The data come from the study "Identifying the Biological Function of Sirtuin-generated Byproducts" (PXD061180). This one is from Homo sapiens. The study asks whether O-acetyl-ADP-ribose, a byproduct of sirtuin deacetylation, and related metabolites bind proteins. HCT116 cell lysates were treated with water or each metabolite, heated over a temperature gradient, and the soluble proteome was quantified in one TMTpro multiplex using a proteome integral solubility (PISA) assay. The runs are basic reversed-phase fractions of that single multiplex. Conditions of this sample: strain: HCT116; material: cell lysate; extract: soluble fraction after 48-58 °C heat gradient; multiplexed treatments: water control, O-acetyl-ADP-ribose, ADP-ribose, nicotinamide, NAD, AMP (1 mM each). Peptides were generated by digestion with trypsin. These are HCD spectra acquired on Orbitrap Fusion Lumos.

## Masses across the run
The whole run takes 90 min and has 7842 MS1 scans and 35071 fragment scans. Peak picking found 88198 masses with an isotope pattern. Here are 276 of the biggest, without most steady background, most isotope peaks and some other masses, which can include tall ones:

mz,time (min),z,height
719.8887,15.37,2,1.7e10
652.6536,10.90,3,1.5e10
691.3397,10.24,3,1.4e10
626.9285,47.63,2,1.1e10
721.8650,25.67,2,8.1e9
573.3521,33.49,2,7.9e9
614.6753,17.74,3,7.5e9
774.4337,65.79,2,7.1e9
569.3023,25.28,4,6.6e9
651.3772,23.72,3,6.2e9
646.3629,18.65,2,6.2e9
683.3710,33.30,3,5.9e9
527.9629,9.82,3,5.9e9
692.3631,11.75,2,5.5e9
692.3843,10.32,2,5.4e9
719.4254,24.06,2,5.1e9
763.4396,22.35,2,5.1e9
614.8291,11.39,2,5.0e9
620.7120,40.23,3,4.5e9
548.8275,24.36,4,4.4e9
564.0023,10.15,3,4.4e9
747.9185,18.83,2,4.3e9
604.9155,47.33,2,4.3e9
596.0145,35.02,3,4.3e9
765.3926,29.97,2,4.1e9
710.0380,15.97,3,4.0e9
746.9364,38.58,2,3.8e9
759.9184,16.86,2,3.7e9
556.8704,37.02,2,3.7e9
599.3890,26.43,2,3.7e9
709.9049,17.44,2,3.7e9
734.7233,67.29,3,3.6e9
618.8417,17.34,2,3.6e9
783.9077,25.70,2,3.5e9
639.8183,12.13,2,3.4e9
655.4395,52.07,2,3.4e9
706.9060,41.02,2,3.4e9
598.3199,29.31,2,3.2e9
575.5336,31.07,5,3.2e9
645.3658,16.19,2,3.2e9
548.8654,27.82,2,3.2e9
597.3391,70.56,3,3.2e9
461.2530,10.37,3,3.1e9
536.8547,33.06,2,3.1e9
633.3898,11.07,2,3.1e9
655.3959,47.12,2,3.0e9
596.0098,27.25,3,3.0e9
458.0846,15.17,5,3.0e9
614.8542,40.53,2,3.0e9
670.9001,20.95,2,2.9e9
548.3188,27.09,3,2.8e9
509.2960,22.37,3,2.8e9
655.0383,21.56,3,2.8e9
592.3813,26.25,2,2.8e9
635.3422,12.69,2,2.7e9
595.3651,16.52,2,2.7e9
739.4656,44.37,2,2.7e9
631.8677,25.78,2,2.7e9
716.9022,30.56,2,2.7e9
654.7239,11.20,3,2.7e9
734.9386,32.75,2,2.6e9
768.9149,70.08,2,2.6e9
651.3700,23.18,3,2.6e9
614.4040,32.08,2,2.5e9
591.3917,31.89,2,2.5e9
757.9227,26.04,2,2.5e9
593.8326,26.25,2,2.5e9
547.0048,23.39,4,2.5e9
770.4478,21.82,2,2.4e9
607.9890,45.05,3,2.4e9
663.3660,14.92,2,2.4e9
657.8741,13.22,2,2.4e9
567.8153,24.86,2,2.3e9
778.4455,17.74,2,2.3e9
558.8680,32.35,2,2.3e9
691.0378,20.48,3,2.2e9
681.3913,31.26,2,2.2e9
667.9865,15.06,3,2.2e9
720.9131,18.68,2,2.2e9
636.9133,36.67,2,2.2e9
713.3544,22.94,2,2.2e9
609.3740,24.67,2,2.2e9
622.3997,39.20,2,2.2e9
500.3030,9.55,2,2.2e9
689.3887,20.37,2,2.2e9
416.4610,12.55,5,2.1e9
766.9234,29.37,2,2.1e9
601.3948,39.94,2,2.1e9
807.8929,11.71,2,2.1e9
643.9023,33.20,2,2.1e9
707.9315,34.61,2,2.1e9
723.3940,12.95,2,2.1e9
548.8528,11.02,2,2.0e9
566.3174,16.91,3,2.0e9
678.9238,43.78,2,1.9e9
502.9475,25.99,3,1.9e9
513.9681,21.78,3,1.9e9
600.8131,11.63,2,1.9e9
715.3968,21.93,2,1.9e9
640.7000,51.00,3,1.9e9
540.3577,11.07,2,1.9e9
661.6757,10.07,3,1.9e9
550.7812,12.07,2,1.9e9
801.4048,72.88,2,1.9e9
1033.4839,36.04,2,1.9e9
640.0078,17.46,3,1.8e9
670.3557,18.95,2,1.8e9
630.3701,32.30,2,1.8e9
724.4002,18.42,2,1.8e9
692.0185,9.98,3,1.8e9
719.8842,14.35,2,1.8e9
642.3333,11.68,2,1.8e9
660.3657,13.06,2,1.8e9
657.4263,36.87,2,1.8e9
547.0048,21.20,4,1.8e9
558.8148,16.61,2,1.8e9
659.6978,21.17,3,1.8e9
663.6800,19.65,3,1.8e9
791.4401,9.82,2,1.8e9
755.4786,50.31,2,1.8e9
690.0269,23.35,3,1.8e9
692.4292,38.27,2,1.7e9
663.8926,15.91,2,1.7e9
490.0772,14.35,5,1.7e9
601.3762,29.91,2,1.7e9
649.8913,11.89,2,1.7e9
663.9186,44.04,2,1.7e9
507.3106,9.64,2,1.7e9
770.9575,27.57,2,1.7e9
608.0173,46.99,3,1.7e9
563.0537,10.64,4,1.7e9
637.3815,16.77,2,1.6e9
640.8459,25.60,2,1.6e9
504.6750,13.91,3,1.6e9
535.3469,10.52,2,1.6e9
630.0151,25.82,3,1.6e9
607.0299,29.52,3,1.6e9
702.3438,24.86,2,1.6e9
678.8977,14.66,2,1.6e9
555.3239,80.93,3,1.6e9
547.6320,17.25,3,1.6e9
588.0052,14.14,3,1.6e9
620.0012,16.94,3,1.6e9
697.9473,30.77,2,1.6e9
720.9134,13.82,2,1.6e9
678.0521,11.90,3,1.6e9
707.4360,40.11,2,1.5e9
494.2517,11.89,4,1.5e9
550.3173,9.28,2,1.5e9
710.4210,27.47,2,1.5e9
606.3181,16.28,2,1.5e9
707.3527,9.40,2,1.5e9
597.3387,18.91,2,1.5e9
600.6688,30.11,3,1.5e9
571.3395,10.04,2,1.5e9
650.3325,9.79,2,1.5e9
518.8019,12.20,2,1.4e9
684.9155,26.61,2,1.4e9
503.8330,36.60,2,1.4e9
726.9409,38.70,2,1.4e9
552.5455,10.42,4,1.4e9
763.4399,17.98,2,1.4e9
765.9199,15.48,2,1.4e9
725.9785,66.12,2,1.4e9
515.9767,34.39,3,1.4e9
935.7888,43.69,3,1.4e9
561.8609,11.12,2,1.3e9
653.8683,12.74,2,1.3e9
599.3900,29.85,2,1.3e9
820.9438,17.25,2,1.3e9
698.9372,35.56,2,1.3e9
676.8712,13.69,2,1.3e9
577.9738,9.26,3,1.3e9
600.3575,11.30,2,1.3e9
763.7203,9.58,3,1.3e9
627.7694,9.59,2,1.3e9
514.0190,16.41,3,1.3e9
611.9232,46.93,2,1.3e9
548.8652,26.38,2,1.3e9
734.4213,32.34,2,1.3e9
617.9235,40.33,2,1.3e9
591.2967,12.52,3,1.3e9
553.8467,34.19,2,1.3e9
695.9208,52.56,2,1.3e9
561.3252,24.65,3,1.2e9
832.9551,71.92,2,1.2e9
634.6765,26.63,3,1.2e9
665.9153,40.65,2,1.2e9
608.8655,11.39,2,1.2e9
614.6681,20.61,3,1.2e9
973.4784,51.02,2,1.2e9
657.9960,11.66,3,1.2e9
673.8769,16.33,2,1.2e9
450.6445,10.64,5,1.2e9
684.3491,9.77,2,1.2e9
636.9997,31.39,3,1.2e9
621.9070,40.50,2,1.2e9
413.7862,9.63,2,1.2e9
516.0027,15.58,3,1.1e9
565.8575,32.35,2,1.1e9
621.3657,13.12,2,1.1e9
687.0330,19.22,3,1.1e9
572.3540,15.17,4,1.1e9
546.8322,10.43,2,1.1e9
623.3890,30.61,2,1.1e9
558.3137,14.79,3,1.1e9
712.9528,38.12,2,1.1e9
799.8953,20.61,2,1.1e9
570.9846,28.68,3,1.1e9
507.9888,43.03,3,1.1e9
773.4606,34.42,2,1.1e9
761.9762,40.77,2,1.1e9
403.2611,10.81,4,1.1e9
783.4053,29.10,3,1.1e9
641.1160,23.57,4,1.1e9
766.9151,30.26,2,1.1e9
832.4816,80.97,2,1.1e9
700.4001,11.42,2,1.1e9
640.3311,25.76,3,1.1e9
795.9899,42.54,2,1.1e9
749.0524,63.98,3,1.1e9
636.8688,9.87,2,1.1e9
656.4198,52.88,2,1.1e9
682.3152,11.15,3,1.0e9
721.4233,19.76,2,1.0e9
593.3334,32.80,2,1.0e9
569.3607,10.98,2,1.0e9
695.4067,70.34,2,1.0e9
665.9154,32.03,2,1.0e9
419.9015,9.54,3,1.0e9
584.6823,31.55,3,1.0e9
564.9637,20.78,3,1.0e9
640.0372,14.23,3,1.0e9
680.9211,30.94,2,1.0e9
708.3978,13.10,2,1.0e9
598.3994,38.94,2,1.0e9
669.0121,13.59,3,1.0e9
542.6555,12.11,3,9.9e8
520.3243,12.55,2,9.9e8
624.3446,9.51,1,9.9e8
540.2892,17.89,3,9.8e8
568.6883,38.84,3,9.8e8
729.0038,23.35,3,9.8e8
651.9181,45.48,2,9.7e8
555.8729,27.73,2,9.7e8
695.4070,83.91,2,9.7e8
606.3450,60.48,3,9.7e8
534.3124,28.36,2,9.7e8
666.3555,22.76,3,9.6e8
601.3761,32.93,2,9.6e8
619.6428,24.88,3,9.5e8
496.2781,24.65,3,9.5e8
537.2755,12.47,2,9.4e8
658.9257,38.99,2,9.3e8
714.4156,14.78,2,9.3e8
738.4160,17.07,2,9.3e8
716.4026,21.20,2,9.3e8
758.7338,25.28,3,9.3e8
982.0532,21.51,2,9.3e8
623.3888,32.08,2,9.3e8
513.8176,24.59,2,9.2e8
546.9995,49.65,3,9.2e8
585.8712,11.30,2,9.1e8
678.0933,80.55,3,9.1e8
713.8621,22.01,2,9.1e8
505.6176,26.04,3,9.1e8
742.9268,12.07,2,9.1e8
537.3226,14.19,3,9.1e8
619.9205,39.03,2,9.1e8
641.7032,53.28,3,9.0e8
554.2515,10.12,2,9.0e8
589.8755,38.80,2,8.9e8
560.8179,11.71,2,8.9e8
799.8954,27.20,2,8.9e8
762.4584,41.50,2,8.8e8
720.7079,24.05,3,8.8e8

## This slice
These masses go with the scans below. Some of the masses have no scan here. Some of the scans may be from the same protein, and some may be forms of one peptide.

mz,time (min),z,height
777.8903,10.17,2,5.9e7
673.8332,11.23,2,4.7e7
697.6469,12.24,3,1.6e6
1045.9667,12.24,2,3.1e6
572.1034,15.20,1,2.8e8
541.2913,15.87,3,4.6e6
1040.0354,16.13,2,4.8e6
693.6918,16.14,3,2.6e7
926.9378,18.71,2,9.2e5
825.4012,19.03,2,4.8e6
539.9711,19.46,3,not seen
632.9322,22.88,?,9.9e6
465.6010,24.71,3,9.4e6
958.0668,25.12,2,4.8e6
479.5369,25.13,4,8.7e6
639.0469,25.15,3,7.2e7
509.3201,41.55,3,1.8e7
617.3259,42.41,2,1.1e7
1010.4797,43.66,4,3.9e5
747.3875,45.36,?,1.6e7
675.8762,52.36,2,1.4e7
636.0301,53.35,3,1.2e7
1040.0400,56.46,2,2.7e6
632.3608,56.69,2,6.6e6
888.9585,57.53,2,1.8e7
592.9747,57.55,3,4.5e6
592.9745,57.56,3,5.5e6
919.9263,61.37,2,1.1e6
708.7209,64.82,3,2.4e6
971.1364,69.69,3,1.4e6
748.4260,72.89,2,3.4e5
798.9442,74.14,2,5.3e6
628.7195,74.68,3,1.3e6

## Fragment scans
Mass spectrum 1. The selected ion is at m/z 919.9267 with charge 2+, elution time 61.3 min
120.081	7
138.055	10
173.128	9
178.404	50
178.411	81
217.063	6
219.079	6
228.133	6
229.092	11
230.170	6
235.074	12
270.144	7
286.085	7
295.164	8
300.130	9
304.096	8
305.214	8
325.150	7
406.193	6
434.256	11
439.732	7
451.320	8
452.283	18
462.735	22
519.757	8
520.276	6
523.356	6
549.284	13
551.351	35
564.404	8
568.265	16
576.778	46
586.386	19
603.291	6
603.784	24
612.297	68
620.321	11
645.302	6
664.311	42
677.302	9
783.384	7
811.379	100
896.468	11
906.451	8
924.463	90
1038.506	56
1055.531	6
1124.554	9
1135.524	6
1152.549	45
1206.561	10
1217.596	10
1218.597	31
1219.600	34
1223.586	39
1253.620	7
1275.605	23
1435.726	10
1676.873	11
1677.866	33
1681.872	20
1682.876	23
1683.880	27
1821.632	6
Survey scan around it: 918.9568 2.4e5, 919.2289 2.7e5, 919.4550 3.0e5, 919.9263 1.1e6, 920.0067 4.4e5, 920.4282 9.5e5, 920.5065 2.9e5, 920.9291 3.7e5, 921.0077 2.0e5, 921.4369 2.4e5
Likeliest peptide: [+304.2071]-EDDFLNNAM[+15.9949]SSLY - high, 99%
Source protein: ADP-ribosylation factor GTPase-activating protein 1 (ARFGAP1, Q8N6T3)
Explained peaks:
ion	m/z
y2	295.164
b1	434.256
b2	549.284
b3	664.311
b4	811.379
b5	924.463
b6	1038.506
b7	1152.549
b8	1223.586
b5-H2O	906.451
b7-NH3	1135.524
b8-NH3	1206.561
a4	783.384
a5	896.468
a7	1124.554
internal NNA	300.130
imm F	120.081
tag ion	305.214

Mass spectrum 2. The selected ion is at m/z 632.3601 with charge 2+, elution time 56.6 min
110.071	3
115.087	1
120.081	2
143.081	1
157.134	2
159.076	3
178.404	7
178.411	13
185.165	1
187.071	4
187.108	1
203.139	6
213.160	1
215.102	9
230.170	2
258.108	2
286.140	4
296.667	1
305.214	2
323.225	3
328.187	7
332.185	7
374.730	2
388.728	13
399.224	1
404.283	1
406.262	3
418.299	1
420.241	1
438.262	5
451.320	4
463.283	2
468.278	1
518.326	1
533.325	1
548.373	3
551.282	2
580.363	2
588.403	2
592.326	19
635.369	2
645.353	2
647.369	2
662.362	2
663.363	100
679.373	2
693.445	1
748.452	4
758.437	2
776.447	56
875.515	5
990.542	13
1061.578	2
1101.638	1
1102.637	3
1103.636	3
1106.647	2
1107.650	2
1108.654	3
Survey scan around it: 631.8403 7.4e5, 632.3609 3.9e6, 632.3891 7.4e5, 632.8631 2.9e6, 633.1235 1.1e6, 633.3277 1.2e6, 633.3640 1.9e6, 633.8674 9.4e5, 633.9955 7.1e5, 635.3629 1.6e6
Likeliest peptide: [+304.2071]-TGEAIVDAAL - high, 99%
Source protein: Protein disulfide-isomerase A6 (PDIA6, Q15084)
Explained peaks:
ion	m/z
y2	203.139
b1	406.262
b2	463.283
b3	592.326
b4	663.363
b5	776.447
b6	875.515
b7	990.542
b8	1061.578
b4-H2O	645.353
b5-H2O	758.437
a4	635.369
a5	748.452
internal AA-CO	115.087
internal AA	143.081
internal GE-CO	159.076
internal IV-CO	185.165
internal GE	187.071
internal VD-CO	187.108
internal IV	213.160
internal VD	215.102
internal GEA	258.108
internal VDA	286.140
internal IVD	328.187
internal AIVD	399.224
tag ion	305.214

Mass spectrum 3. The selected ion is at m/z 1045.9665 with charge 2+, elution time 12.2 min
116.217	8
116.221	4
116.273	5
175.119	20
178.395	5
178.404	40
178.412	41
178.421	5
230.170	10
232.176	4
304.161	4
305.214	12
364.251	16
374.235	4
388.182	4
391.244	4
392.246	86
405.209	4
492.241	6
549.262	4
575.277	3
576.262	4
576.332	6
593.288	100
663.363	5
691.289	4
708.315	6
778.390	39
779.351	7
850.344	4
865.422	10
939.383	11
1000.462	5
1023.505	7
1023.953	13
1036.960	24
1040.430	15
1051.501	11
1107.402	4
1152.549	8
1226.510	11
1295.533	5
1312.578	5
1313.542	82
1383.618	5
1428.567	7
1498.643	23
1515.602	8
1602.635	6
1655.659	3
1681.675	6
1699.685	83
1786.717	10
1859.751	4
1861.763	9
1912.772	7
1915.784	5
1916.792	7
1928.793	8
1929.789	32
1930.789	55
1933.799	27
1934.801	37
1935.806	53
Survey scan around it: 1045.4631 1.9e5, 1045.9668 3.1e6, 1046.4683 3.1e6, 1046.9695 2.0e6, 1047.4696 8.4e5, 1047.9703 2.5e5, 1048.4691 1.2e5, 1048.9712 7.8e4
Likeliest peptide: [+304.2071]-SPSSDSWTC[+57.0215]ADTSTER - high, 99%
Source protein: ADP-ribosylation factor GTPase-activating protein 1 (ARFGAP1, Q8N6T3)
Explained peaks:
ion	m/z
y1	175.119
y2	304.161
y3	405.209
y4	492.241
y5	593.288
y6	708.315
y7	779.351
y8	939.383
y9	1040.430
y10	1226.510
y11	1313.542
y12	1428.567
y13	1515.602
y14	1602.635
y15	1699.685
y15++	850.344
b1	392.246
b3	576.332
b4	663.363
b5	778.390
b6	865.422
b7	1051.501
b8	1152.549
b9	1312.578
b10	1383.618
b11	1498.643
y3-NH3	388.182
y5-H2O	575.277
y5-NH3	576.262
y6-NH3	691.289
y11-H2O	1295.533
y15-H2O	1681.675
a1	364.251
a7	1023.505
p-H2O++	1036.960
tag ion	305.214

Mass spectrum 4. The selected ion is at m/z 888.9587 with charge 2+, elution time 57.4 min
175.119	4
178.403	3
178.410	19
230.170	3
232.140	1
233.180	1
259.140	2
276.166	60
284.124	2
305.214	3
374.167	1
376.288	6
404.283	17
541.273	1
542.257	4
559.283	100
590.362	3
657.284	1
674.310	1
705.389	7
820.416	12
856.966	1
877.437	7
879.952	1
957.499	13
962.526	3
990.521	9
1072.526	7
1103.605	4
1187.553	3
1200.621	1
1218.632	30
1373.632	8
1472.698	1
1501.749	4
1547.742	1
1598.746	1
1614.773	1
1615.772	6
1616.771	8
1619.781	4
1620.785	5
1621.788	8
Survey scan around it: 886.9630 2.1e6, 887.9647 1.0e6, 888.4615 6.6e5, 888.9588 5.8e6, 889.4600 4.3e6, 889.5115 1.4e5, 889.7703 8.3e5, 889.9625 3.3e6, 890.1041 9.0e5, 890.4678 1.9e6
Likeliest peptide: [+304.2071]-VWDDGIIDPADTR - high, 99%
Source protein: Methylcrotonoyl-CoA carboxylase beta chain, mitochondrial (MCCC2, Q9HCC0)
Explained peaks:
ion	m/z
y1	175.119
y2	276.166
y5	559.283
y6	674.310
y9	957.499
y10	1072.526
y11	1187.553
y12	1373.632
b1	404.283
b2	590.362
b3	705.389
b4	820.416
b5	877.437
b6	990.521
b7	1103.605
b8	1218.632
b11	1501.749
y2-NH3	259.140
y3-NH3	374.167
y5-H2O	541.273
y5-NH3	542.257
y6-NH3	657.284
b8-H2O	1200.621
a1	376.288
a6	962.526
p-H2O++	879.952
internal DPA	284.124
tag ion	305.214

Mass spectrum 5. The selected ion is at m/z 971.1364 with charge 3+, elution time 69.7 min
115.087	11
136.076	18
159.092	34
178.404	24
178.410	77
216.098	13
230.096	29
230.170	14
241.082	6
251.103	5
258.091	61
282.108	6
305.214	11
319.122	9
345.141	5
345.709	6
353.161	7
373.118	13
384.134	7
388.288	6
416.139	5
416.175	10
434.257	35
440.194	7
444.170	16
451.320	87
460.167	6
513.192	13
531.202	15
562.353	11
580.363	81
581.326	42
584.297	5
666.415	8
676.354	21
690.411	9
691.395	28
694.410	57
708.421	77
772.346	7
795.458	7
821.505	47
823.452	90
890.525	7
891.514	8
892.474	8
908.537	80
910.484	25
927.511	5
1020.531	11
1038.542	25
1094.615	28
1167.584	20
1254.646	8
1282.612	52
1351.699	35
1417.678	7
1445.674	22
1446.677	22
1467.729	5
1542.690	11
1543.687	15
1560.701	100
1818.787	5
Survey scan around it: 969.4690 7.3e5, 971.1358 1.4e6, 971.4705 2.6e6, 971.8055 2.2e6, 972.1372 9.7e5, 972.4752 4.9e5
Likeliest peptide: [+304.2071]-EFLESQEDYDPC[+57.0215]WSLQEK[+304.2071] - high, 99%
Source protein: ADP-ribosylation factor GTPase-activating protein 1 (ARFGAP1, Q8N6T3)
Explained peaks:
ion	m/z
y1	451.320
y2	580.363
y3	708.421
y4	821.505
y5	908.537
y6	1094.615
y7	1254.646
y8	1351.699
y8++	676.354
b1	434.257
b2	581.326
b3	694.410
b4	823.452
b5	910.484
b6	1038.542
b7	1167.584
b8	1282.612
b9	1445.674
b10	1560.701
y2-H2O	562.353
y3-H2O	690.411
y3-NH3	691.395
y3-H2O++	345.709
y5-H2O	890.525
y5-NH3	891.514
b5-H2O	892.474
b6-H2O	1020.531
b10-H2O	1542.690
b10-NH3	1543.687
a3	666.415
a4	795.458
a9	1417.678
internal SQ	216.098
internal PC[+57.0215]-CO	230.096
internal PC[+57.0215]	258.091
internal ESQ	345.141
internal DPC[+57.0215]	373.118
internal PC[+57.0215]W	444.170
internal SQED	460.167
internal PC[+57.0215]WS	531.202
internal PC[+57.0215]WSLQ	772.346
imm Y	136.076
imm W	159.092
tag ion	305.214
b9 iso1	1446.677

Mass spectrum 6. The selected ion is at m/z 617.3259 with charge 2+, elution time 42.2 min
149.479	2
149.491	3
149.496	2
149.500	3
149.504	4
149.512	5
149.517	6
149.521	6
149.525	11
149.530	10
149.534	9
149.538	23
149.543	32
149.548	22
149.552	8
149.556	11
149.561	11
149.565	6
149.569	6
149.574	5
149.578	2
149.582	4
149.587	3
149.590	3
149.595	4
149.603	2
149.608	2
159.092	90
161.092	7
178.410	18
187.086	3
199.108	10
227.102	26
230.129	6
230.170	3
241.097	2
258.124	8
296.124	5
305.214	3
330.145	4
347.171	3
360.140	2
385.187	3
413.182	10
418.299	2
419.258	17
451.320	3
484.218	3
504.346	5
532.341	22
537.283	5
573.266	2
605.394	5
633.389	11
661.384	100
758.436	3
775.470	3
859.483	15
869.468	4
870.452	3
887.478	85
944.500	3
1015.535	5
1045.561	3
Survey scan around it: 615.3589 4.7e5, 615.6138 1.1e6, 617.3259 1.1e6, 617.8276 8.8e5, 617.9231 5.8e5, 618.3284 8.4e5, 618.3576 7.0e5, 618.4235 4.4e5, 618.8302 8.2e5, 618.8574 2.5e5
Likeliest peptide: [+304.2071]-NLEPEWAA - high, 99%
Source protein: Protein disulfide-isomerase A6 (PDIA6, Q15084)
Explained peaks:
ion	m/z
y2	161.092
y3	347.171
y5	573.266
b1	419.258
b2	532.341
b3	661.384
b4	758.436
b5	887.478
b5-H2O	869.468
b5-NH3	870.452
a2	504.346
a3	633.389
a5	859.483
internal EP-CO	199.108
internal EP	227.102
internal WA-CO	230.129
internal WA	258.124
internal PEW	413.182
internal PEWA	484.218
imm W	159.092
tag ion	305.214

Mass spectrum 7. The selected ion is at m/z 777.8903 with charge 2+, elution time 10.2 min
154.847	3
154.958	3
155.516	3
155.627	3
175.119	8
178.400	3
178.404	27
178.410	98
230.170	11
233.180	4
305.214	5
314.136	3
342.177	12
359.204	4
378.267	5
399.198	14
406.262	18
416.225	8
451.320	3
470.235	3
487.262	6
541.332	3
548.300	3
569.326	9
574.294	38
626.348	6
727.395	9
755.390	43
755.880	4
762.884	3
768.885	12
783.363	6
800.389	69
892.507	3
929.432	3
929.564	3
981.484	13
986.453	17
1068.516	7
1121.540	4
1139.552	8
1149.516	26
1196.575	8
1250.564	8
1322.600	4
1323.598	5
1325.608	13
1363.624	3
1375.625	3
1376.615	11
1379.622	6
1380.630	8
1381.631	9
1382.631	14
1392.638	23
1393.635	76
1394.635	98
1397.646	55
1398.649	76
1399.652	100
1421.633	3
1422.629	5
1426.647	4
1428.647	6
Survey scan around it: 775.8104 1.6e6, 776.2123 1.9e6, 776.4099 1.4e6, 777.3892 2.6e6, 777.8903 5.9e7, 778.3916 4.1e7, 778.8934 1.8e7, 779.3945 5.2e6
Likeliest peptide: [+304.2071]-TYGEPESAGPSR - high, 99%
Source protein: Emerin (EMD, P50402)
Explained peaks:
ion	m/z
y1	175.119
y3	359.204
y4	416.225
y5	487.262
y6	574.294
y8	800.389
y9	929.432
y10	986.453
y11	1149.516
b1	406.262
b2	569.326
b3	626.348
b4	755.390
b6	981.484
b7	1068.516
b8	1139.552
b9	1196.575
y3-NH3	342.177
y4-NH3	399.198
y5-NH3	470.235
y8-NH3	783.363
b8-H2O	1121.540
a1	378.267
a2	541.332
a4	727.395
p-H2O++	768.885
internal PES	314.136
tag ion	305.214

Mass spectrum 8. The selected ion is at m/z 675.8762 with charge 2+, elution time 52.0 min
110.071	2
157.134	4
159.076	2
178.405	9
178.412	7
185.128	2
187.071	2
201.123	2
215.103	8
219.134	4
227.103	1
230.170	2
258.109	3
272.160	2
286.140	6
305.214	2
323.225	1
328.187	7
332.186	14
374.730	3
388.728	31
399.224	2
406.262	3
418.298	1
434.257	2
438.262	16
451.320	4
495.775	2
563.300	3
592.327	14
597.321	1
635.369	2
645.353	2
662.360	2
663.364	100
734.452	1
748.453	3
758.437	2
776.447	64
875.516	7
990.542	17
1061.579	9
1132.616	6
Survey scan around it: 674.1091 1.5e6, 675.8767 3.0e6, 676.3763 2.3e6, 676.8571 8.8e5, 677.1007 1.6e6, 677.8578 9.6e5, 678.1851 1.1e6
Against scan 2, this peptide measures about 87.03 Da heavier. The peaks in common include scan 2's b1, b3, b4, b5, b6, b7 and b8.
Likeliest peptide: [+304.2071]-TGEAIVDAALS - high, 99%
Source protein: Protein disulfide-isomerase A6 (PDIA6, Q15084)
Explained peaks:
ion	m/z
y2	219.134
b1	406.262
b3	592.327
b4	663.364
b5	776.447
b6	875.516
b7	990.542
b8	1061.579
b9	1132.616
y2-H2O	201.123
y3-H2O	272.160
b4-H2O	645.353
b5-H2O	758.437
a4	635.369
a5	748.453
internal AI-CO	157.134
internal GE-CO	159.076
internal AI	185.128
internal GE	187.071
internal VD	215.103
internal GEA	258.109
internal VDA	286.140
internal IVD	328.187
internal AIVD	399.224
tag ion	305.214

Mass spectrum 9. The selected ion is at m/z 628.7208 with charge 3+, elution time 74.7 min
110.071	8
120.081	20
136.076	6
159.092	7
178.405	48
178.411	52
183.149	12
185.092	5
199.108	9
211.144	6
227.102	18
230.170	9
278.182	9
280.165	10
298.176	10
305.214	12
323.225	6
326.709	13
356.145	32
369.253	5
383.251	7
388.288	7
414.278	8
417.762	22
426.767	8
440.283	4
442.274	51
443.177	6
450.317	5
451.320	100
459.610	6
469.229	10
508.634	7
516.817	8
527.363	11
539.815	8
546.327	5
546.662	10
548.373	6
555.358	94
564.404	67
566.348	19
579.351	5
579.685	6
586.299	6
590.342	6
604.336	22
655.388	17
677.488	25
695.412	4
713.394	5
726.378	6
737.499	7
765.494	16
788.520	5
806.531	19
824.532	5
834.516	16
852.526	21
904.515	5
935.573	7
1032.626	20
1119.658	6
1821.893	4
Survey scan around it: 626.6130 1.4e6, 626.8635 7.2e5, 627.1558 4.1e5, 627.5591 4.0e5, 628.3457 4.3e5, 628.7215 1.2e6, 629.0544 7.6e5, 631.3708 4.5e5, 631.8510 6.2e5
Likeliest peptide: [+304.2071]-HLPLSPEELLK[+304.2071] - high, 99%
Source protein: Condensin complex subunit 1 (NCAPD2, Q15021)
Explained peaks:
ion	m/z
y1	451.320
y2	564.404
y3	677.488
y4	806.531
y5	935.573
y6	1032.626
y6++	516.817
y7	1119.658
b1	442.274
b2	555.358
b2++	278.182
b3++	326.709
b4	765.494
b4++	383.251
b5	852.526
b5++	426.767
b7++	539.815
b8++	604.336
y4-H2O	788.520
b5-H2O	834.516
b5-H2O++	417.762
a1	414.278
a2	527.363
a4	737.499
a5	824.532
internal LP-CO	183.149
internal SP	185.092
internal PE-CO	199.108
internal LP	211.144
internal PE	227.102
internal PLS-H2O	280.165
internal PLS	298.176
internal PEE	356.145
internal SPEE	443.177
internal PEEL	469.229
imm H	110.071
tag ion	305.214

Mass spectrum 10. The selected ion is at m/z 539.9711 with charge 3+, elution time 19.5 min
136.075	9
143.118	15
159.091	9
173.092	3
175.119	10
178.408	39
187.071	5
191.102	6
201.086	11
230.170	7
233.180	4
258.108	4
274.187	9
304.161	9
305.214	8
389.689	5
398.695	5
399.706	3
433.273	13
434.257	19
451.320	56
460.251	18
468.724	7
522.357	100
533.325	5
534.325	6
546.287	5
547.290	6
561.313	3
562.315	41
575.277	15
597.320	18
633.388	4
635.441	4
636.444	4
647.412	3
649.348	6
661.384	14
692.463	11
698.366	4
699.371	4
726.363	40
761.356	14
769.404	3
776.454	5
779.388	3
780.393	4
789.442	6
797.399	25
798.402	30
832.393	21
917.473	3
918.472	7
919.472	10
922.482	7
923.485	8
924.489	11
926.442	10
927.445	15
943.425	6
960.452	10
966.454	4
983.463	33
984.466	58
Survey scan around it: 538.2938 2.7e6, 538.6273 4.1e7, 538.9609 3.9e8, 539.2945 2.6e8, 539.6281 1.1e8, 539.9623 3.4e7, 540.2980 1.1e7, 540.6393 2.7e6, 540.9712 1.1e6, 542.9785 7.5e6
Likeliest peptide: [+304.2071]-EYEAEGIAK[+304.2071] - high, 99%
Source protein: Methylcrotonoyl-CoA carboxylase beta chain, mitochondrial (MCCC2, Q9HCC0)
Explained peaks:
ion	m/z
y1	451.320
y2	522.357
y3	635.441
y4	692.463
b1	434.257
b2	597.320
b3	726.363
b4	797.399
b5	926.442
b6	983.463
b4-H2O	779.388
a3	698.366
a4	769.404
internal AEG	258.108
imm Y	136.075
tag ion	305.214

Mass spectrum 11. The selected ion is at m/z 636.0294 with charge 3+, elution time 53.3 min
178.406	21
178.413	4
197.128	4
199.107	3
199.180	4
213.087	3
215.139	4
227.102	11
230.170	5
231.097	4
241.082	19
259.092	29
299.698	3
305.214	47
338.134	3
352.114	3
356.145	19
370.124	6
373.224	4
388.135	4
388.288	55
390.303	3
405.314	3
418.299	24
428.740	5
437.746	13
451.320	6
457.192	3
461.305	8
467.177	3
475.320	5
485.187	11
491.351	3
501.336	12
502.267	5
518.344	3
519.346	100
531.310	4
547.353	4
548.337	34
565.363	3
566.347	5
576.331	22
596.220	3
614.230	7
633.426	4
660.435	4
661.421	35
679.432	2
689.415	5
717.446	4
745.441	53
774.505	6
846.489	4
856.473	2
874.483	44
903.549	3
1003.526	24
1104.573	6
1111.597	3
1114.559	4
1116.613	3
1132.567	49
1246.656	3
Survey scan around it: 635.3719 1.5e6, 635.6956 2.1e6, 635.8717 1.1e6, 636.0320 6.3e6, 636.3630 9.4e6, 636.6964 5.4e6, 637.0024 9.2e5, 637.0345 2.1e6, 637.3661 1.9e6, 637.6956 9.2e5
Likeliest peptide: [+304.2071]-LTPEEEEILN[-17.0265]K[+304.2071] - medium, 75%
Source protein: Small ribosomal subunit protein eS8 (RPS8, P62241), if the peptide is right
Explained peaks:
ion	m/z
y1	451.320
y2	548.337
y3	661.421
y4	774.505
y5	903.549
b1	418.299
b2	519.346
b4	745.441
b5	874.483
b6	1003.526
b7	1132.567
y2-NH3	531.310
b2-H2O	501.336
b5-H2O	856.473
b7-H2O	1114.559
a1	390.303
a2	491.351
a4	717.446
a5	846.489
a7	1104.573
internal TP	199.107
internal PE	227.102
internal EE-CO	231.097
internal EE-H2O	241.082
internal EE	259.092
internal PEE-H2O	338.134
internal PEE	356.145
internal EEE-H2O	370.124
internal EEE	388.135
internal TPEE	457.192
internal PEEE	485.187
internal PEEEE	614.230
tag ion	305.214

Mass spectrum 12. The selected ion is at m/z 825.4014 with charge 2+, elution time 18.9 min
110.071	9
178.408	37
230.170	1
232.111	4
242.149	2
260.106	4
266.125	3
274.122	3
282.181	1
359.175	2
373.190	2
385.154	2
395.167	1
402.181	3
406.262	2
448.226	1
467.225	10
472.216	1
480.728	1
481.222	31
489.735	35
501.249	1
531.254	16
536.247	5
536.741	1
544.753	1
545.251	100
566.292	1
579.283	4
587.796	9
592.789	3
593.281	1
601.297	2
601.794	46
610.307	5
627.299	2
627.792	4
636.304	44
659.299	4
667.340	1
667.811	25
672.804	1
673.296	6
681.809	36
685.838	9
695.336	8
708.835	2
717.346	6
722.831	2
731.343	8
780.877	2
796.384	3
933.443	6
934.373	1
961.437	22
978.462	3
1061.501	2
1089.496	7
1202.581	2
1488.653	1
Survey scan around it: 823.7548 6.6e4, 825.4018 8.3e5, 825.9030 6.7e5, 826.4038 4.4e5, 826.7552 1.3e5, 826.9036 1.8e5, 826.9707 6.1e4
Likeliest peptide: [+304.2071]-TC[+57.0215]EEHQLC[+57.0215]VVA - high, 99%
Source protein: Protein disulfide-isomerase A6 (PDIA6, Q15084)
Explained peaks:
ion	m/z
y4	448.226
b1	406.262
b2	566.292
b3	695.336
b5	961.437
b5++	481.222
b6	1089.496
b6++	545.251
b7	1202.581
b7++	601.794
b8++	681.809
b9++	731.343
b10++	780.877
b5-H2O++	472.216
b6-H2O++	536.247
b6-NH3++	536.741
b7-H2O++	592.789
b7-NH3++	593.281
b8-H2O++	672.804
b8-NH3++	673.296
b9-NH3++	722.831
a3	667.340
a5	933.443
a6	1061.501
internal C[+57.0215]V-CO	232.111
internal QL	242.149
internal C[+57.0215]V	260.106
internal HQ	266.125
internal LC[+57.0215]	274.122
internal C[+57.0215]VV	359.175
internal LC[+57.0215]V	373.190
internal EHQ	395.167
internal QLC[+57.0215]	402.181
internal QLC[+57.0215]V	501.249
imm H	110.071

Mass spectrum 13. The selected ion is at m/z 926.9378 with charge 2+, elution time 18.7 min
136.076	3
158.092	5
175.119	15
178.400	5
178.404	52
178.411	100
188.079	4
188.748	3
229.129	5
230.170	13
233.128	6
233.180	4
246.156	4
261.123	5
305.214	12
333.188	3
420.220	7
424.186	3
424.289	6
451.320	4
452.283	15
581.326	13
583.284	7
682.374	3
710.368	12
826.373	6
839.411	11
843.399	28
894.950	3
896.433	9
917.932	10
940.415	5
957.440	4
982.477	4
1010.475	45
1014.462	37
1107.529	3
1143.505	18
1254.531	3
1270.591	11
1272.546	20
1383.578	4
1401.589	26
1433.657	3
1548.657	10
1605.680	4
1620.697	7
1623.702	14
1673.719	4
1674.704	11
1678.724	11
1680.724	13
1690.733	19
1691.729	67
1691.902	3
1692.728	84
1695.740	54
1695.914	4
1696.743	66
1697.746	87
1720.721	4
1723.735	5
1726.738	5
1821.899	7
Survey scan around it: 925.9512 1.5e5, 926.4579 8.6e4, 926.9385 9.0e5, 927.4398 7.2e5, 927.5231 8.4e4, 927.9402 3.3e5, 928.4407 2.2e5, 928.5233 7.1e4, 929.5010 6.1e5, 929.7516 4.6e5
Likeliest peptide: [+304.2071]-FEEEGNPYYSSAR - high, 99%
Source protein: Methylcrotonoyl-CoA carboxylase beta chain, mitochondrial (MCCC2, Q9HCC0)
Explained peaks:
ion	m/z
y1	175.119
y2	246.156
y3	333.188
y4	420.220
y5	583.284
y7	843.399
y8	957.440
y9	1014.462
y10	1143.505
y11	1272.546
y12	1401.589
b1	452.283
b2	581.326
b3	710.368
b4	839.411
b5	896.433
b6	1010.475
b7	1107.529
b8	1270.591
b9	1433.657
y1-NH3	158.092
y2-NH3	229.129
y7-NH3	826.373
y8-NH3	940.415
y11-H2O	1254.531
y12-H2O	1383.578
a1	424.289
a3	682.374
a6	982.477
p-H2O++	917.932
internal PYY	424.186
imm Y	136.076
tag ion	305.214

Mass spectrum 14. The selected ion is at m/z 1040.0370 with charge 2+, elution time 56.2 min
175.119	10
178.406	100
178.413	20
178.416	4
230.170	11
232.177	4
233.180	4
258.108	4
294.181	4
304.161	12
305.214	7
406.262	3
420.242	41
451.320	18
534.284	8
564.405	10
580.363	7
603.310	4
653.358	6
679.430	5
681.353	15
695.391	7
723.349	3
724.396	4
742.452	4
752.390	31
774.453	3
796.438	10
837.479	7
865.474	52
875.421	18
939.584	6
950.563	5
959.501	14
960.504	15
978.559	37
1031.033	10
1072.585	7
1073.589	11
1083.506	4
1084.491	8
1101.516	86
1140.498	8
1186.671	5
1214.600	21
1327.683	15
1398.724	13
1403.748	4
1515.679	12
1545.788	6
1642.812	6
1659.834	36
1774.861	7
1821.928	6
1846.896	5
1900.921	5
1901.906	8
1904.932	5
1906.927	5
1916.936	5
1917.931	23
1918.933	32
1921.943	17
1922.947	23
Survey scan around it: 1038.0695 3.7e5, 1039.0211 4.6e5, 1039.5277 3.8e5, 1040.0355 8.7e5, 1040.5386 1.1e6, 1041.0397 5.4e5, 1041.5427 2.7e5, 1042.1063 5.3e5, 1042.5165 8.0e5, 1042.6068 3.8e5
Likeliest peptide: [+304.2071]-DNFALIPEGTNGIEER - high, 99%
Source protein: Dihydropyrimidinase-related protein 4 (DPYSL4, O14531)
Explained peaks:
ion	m/z
y1	175.119
y2	304.161
y5	603.310
y8	875.421
y10	1101.516
y11	1214.600
y12	1327.683
y13	1398.724
y14	1545.788
y15	1659.834
b1	420.242
b2	534.284
b3	681.353
b4	752.390
b5	865.474
b6	978.559
y10-H2O	1083.506
y10-NH3	1084.491
y15-NH3	1642.812
a3	653.358
a4	724.396
a5	837.479
a6	950.563
p-H2O++	1031.033
tag ion	305.214

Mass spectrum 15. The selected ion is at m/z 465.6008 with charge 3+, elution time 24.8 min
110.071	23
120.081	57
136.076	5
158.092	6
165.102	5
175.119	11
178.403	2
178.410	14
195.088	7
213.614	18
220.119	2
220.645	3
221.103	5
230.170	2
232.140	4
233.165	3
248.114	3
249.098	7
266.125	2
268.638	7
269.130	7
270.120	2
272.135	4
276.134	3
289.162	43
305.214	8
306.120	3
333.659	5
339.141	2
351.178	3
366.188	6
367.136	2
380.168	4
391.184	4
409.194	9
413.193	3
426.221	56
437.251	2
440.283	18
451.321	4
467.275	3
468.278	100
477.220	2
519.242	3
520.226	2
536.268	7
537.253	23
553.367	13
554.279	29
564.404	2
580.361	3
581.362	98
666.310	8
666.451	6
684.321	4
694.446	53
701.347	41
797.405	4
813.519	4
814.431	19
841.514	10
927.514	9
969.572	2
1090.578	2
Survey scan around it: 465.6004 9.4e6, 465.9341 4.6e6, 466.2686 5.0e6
Likeliest peptide: [+304.2071]-YILFQHGGR - high, 99%
Source protein: F-box only protein 6 (FBXO6, Q9NRD1)
Explained peaks:
ion	m/z
y1	175.119
y2	232.140
y3	289.162
y4	426.221
y4++	213.614
y5	554.279
y6	701.347
y6++	351.178
y7	814.431
y8	927.514
b1	468.278
b2	581.362
b3	694.446
b4	841.514
b5	969.572
y1-NH3	158.092
y3-NH3	272.135
y4-NH3	409.194
y5-NH3	537.253
y5-NH3++	269.130
y6-NH3	684.321
y7-NH3	797.405
a1	440.283
a2	553.367
a3	666.451
a4	813.519
internal HG	195.088
internal QH	266.125
internal FQ	276.134
internal QHGG	380.168
internal FQH	413.193
imm H	110.071
imm F	120.081
imm Y	136.076
tag ion	305.214

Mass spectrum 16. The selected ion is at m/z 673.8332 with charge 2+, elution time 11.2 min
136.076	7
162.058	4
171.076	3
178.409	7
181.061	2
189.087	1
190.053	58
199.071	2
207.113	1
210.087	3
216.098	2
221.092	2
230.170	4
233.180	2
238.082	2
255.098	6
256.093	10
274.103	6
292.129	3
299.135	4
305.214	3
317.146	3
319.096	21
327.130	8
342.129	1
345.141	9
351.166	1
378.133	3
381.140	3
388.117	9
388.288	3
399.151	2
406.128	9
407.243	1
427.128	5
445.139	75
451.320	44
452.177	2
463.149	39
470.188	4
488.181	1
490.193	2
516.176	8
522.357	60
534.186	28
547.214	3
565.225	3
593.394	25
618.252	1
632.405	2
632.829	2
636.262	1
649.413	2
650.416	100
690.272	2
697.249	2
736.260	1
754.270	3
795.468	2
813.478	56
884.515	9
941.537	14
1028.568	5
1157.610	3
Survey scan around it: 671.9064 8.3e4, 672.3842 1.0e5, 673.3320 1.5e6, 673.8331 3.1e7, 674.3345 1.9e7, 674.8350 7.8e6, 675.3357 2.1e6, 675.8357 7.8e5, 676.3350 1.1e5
Likeliest peptide: [+42.0106]-M[+15.9949]ESGAYGAAK[+304.2071] - high, 99%
Source protein: Synaptogyrin-2 (SYNGR2, O43760)
Explained peaks:
ion	m/z
y1	451.320
y2	522.357
y3	593.394
y4	650.416
y5	813.478
y5++	407.243
y6	884.515
y7	941.537
y8	1028.568
y9	1157.610
b1	190.053
b2	319.096
b3	406.128
b4	463.149
b5	534.186
b6	697.249
b7	754.270
y4-H2O	632.405
b2-CH4SO	255.098
b3-CH4SO	342.129
b3-H2O	388.117
b4-CH4SO	399.151
b4-H2O	445.139
b5-CH4SO	470.188
b5-H2O	516.176
b7-CH4SO	690.272
b7-H2O	736.260
a1	162.058
a3	378.133
internal SGA	216.098
internal YG	221.092
internal ESG-H2O	256.093
internal ESG	274.103
internal GAY	292.129
internal ESGA	345.141
imm Y	136.076
tag ion	305.214

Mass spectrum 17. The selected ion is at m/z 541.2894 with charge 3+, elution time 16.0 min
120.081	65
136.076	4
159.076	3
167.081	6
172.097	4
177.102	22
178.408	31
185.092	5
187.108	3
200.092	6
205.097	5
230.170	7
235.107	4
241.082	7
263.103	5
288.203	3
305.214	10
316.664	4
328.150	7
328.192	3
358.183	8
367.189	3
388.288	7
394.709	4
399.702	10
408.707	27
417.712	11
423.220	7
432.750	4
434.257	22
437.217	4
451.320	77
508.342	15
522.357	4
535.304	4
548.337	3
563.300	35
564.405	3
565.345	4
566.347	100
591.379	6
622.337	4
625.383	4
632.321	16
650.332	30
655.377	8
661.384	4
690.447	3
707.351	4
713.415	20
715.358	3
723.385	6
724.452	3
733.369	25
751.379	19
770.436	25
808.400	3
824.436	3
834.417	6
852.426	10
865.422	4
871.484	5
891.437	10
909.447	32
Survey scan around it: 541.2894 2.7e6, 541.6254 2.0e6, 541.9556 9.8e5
Likeliest peptide: [+304.2071]-EESTTGFDK[+304.2071] - high, 99%
Source protein: Thyroid hormone receptor-associated protein 3 (THRAP3, Q9Y2W1)
Explained peaks:
ion	m/z
y1	451.320
y2	566.347
y3	713.415
y4	770.436
y5	871.484
b1	434.257
b2	563.300
b3	650.332
b4	751.379
b5	852.426
b6	909.447
y2-H2O	548.337
b3-H2O	632.321
b4-H2O	733.369
b5-H2O	834.417
b6-H2O	891.437
a2	535.304
a3	622.337
a4	723.385
a5	824.436
internal TG	159.076
internal GF-CO	177.102
internal GF	205.097
internal FD-CO	235.107
internal FD	263.103
imm F	120.081
tag ion	305.214

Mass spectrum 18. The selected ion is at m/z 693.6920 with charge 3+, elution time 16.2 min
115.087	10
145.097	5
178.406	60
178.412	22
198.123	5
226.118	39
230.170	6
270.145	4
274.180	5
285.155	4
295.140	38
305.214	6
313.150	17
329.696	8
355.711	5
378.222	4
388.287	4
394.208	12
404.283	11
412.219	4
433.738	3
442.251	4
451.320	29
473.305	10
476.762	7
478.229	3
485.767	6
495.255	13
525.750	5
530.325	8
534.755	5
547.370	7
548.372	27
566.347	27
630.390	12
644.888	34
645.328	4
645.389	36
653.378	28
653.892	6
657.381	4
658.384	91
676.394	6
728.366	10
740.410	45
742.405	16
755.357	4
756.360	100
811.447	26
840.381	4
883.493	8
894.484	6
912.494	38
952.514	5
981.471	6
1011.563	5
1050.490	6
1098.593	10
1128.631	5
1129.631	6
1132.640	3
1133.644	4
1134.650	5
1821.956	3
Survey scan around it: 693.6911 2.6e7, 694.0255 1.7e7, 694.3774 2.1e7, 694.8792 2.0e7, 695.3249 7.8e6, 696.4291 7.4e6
Likeliest peptide: [+304.2071]-VS[+79.9663]GQPQSVTASSDK[+304.2071] - high, 98%
Source protein: ADP-ribosylation factor GTPase-activating protein 1 (ARFGAP1, Q8N6T3)
Explained peaks:
ion	m/z
y1	451.320
y2	566.347
y3	653.378
y4	740.410
y5	811.447
y6	912.494
y7	1011.563
y8	1098.593
b1	404.283
b4	756.360
b6	981.471
y6-H2O	894.484
b2-H3PO4	473.305
b3-H3PO4	530.325
b4-H3PO4	658.384
b6-H3PO4	883.493
b7-H2O	1050.490
a4	728.366
internal QP-CO	198.123
internal QP	226.118
internal PQS-H2O	295.140
internal PQS	313.150
internal PQSV	412.219
tag ion	305.214

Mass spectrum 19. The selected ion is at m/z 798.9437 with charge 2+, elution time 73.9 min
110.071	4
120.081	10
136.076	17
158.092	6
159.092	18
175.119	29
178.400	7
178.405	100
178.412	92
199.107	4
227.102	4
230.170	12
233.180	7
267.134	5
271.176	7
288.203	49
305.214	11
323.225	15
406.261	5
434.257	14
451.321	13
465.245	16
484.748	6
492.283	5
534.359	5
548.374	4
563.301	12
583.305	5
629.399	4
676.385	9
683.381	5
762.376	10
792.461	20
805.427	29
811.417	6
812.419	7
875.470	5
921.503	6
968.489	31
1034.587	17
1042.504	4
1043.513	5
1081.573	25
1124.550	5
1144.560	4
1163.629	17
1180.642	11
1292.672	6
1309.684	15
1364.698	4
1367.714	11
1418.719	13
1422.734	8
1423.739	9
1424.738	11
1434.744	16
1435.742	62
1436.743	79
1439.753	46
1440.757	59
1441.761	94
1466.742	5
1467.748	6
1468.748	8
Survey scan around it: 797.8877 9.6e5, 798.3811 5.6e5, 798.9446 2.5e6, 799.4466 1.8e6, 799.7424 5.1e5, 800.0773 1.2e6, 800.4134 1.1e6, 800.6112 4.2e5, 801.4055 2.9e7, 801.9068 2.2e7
Likeliest peptide: [+304.2071]-EEIEYLVELR - high, 99%
Source protein: Sorting nexin-30 (SNX30, Q5VWJ9)
Explained peaks:
ion	m/z
y1	175.119
y2	288.203
y5	629.399
y6	792.461
y7	921.503
y8	1034.587
y9	1163.629
b1	434.257
b2	563.301
b3	676.385
b4	805.427
b5	968.489
b6	1081.573
b7	1180.642
b8	1309.684
y1-NH3	158.092
y2-NH3	271.176
a1	406.261
imm Y	136.076
tag ion	305.214

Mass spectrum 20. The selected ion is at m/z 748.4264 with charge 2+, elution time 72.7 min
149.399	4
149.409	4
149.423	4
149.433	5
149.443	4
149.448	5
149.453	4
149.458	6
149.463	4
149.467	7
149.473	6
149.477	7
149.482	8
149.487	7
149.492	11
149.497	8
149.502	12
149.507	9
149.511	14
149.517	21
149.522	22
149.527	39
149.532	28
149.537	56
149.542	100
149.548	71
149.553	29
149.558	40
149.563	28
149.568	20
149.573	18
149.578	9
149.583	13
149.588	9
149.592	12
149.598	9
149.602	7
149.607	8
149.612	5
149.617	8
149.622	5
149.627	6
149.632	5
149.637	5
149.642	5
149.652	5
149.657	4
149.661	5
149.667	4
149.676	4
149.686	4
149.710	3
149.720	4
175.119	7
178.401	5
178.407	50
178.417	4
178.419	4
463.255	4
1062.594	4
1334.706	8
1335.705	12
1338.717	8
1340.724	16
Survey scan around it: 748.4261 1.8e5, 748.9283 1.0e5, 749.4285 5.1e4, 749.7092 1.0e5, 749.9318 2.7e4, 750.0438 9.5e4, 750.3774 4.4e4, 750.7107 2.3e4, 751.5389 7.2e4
Likeliest peptide: [+304.2071]-EAVAFLLGTDR - low, 60%
Source protein: FHF complex subunit HOOK-interacting protein 2B (FHIP2B, Q86V87), if the peptide is right
Explained peaks:
ion	m/z
y1	175.119
y10	1062.594

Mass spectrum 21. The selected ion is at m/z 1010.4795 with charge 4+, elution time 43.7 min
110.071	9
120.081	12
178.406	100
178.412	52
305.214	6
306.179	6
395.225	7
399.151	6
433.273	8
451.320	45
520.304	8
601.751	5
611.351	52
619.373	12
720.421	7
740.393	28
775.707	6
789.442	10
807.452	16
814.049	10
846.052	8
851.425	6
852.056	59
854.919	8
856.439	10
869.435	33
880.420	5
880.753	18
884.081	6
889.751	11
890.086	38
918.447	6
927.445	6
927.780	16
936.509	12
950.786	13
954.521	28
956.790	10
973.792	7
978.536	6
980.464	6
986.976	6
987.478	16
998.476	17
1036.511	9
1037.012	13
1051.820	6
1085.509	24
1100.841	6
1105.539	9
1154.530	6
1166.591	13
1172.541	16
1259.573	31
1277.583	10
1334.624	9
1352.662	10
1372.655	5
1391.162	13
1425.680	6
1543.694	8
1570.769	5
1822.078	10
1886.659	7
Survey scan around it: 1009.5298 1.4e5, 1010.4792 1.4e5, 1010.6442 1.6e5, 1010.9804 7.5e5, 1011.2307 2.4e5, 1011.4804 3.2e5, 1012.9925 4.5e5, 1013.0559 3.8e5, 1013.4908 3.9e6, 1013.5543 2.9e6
Likeliest peptide: [+304.2071]-QSVTSFPDADAFHHQVHDDDLLSSSEEEC[+57.0215]K[+304.2071] - high, 99%
Source protein: Emerin (EMD, P50402)
Explained peaks:
ion	m/z
y1	451.320
y2	611.351
y2++	306.179
y3	740.393
y4	869.435
y5	998.476
y6	1085.509
y7	1172.541
y8	1259.573
y9	1372.655
b1	433.273
b2	520.304
b3	619.373
b4	720.421
b5	807.452
b6	954.521
b8	1166.591
b10	1352.662
b12	1570.769
b15++	986.976
b16++	1036.511
b20++	1277.583
b20+++	852.056
b21+++	889.751
b22+++	927.445
y4-H2O	851.425
y5-H2O	980.464
y7-H2O	1154.530
b5-H2O	789.442
b6-H2O	936.509
b23-NH3++	1425.680
internal PDAD	399.151
imm H	110.071
imm F	120.081
tag ion	305.214
b22+++ iso1	927.780
b16++ iso1	1037.012

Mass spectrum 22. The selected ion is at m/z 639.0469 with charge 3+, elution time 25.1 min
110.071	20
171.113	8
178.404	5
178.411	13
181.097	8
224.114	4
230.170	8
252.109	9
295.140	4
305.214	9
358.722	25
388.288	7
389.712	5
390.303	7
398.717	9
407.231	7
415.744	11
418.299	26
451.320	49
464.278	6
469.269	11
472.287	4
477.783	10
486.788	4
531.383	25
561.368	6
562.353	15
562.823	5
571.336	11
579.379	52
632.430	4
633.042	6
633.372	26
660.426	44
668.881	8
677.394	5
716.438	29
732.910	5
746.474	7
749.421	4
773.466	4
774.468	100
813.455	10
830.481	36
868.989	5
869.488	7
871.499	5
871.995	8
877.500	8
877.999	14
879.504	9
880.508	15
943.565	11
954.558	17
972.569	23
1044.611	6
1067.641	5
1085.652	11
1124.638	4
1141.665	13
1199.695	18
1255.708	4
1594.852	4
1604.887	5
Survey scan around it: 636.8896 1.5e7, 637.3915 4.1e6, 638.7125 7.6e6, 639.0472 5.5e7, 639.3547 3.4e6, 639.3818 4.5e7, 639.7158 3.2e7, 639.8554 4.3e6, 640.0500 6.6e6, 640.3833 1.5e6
Likeliest peptide: [+304.2071]-LLENPTINHQK[+304.2071] - high, 99%
Source protein: Condensin complex subunit 1 (NCAPD2, Q15021)
Explained peaks:
ion	m/z
y1	451.320
y2	579.379
y3	716.438
y3++	358.722
y4	830.481
y4++	415.744
y5	943.565
y5++	472.287
y6	1044.611
y7	1141.665
y7++	571.336
y8	1255.708
y10++	749.421
b1	418.299
b2	531.383
b3	660.426
b4	774.468
b6	972.569
b7	1085.652
b8	1199.695
b9++	668.881
b10++	732.910
y2-H2O	561.368
y2-NH3	562.353
y4-NH3	813.455
y4-NH3++	407.231
y7-NH3	1124.638
y7-NH3++	562.823
b6-H2O	954.558
b7-H2O	1067.641
a1	390.303
a3	632.430
a4	746.474
p-H2O+++	633.042
p-NH3+++	633.372
internal NH-CO	224.114
internal NH	252.109
imm H	110.071
tag ion	305.214

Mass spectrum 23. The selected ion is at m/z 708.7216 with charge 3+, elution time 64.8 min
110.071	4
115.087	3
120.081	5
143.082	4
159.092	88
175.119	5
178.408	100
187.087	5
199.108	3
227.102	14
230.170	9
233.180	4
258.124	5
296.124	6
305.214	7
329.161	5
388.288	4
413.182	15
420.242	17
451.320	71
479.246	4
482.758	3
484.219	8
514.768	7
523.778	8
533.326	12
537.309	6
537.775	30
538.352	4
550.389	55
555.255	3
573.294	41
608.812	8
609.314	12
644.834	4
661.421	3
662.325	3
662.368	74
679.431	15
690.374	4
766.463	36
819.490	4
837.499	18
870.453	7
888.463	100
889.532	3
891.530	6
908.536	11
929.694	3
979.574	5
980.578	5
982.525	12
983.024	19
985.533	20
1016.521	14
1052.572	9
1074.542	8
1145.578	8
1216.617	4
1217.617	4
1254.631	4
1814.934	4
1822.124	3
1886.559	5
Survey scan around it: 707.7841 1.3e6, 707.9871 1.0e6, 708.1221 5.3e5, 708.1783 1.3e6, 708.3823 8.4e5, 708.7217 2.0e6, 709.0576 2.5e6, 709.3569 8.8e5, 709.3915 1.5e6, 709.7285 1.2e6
Likeliest peptide: [+304.2071]-N[+0.9840]LEPEWAAAASEVK[+304.2071] - high, 99%
Source protein: Protein disulfide-isomerase A6 (PDIA6, Q15084)
Explained peaks:
ion	m/z
y1	451.320
y2	550.389
y3	679.431
y4	766.463
y5	837.499
y6	908.536
y7	979.574
b1	420.242
b2	533.326
b3	662.368
b5	888.463
b6	1074.542
b7	1145.578
b8	1216.617
y3-H2O	661.421
y5-H2O	819.490
b5-H2O	870.453
internal AA-CO	115.087
internal AA	143.082
internal EP-CO	199.108
internal EP	227.102
internal WA	258.124
internal WAA	329.161
internal PEW	413.182
internal PEWA	484.219
internal PEWAA	555.255
imm W	159.092
tag ion	305.214
y7 iso1	980.578
b8 iso1	1217.617

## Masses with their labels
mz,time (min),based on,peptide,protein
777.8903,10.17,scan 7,[+304.2071]-TYGEPESAGPSR,EMD
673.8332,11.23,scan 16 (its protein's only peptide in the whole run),[+42.0106]-M[+15.9949]ESGAYGAAK[+304.2071],SYNGR2 (rests on one peptide)
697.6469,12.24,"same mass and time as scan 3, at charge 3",[+304.2071]-SPSSDSWTC[+57.0215]ADTSTER,ARFGAP1
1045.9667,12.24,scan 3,[+304.2071]-SPSSDSWTC[+57.0215]ADTSTER,ARFGAP1
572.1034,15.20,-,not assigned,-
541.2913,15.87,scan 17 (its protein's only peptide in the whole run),[+304.2071]-EESTTGFDK[+304.2071],THRAP3 (rests on one peptide)
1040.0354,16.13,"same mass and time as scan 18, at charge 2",[+304.2071]-VS[+79.9663]GQPQSVTASSDK[+304.2071],ARFGAP1
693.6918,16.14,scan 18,[+304.2071]-VS[+79.9663]GQPQSVTASSDK[+304.2071],ARFGAP1
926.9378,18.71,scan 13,[+304.2071]-FEEEGNPYYSSAR,MCCC2
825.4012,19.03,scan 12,[+304.2071]-TC[+57.0215]EEHQLC[+57.0215]VVA,PDIA6
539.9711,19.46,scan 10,[+304.2071]-EYEAEGIAK[+304.2071],MCCC2
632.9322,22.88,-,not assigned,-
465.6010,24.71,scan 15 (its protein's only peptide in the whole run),[+304.2071]-YILFQHGGR,FBXO6 (rests on one peptide)
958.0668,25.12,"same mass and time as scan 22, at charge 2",[+304.2071]-LLENPTINHQK[+304.2071],NCAPD2
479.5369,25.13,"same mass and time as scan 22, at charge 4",[+304.2071]-LLENPTINHQK[+304.2071],NCAPD2
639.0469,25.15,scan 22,[+304.2071]-LLENPTINHQK[+304.2071],NCAPD2
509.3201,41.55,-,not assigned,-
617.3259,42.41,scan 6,[+304.2071]-NLEPEWAA,PDIA6
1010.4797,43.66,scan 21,[+304.2071]-QSVTSFPDADAFHHQVHDDDLLSSSEEEC[+57.0215]K[+304.2071],EMD
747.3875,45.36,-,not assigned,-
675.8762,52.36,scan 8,[+304.2071]-TGEAIVDAALS,PDIA6
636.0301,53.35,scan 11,[+304.2071]-LTPEEEEILN[-17.0265]K[+304.2071] (uncertain),"RPS8, if the peptide is right"
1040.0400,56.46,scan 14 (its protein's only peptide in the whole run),[+304.2071]-DNFALIPEGTNGIEER,DPYSL4 (rests on one peptide)
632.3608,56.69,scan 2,[+304.2071]-TGEAIVDAAL,PDIA6
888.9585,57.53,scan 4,[+304.2071]-VWDDGIIDPADTR,MCCC2
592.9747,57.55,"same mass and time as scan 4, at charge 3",[+304.2071]-VWDDGIIDPADTR,MCCC2
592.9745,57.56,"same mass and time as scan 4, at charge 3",[+304.2071]-VWDDGIIDPADTR,MCCC2
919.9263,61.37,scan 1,[+304.2071]-EDDFLNNAM[+15.9949]SSLY,ARFGAP1
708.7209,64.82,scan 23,[+304.2071]-N[+0.9840]LEPEWAAAASEVK[+304.2071],PDIA6
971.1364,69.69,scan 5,[+304.2071]-EFLESQEDYDPC[+57.0215]WSLQEK[+304.2071],ARFGAP1
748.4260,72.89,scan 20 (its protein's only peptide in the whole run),[+304.2071]-EAVAFLLGTDR (uncertain),"FHIP2B, if the peptide is right (rests on one peptide)"
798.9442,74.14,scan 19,[+304.2071]-EEIEYLVELR,SNX30
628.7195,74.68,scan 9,[+304.2071]-HLPLSPEELLK[+304.2071],NCAPD2

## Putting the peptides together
- Scans 1, 3, 5 and 18: 4 peptides of ADP-ribosylation factor GTPase-activating protein 1 (ARFGAP1, Q8N6T3). These scans cover residues 85-102, 149-162, 196-208 and 343-358 of its 406 residues.
- Scans 2, 6, 8, 12 and 23: 5 peptides of Protein disulfide-isomerase A6 (PDIA6, Q15084). These scans cover residues 119-129, 195-208 and 290-300 of its 440 residues.
- Scans 4, 10 and 13: 3 peptides of Methylcrotonoyl-CoA carboxylase beta chain, mitochondrial (MCCC2, Q9HCC0). These scans cover residues 412-420 and 513-538 of its 563 residues.
- Scans 7 and 21: 2 peptides of Emerin (EMD, P50402). These scans cover residues 104-115 and 119-148 of its 254 residues.
- Scans 9 and 22: 2 peptides of Condensin complex subunit 1 (NCAPD2, Q15021). These scans cover residues 9-19 and 205-215 of its 1401 residues.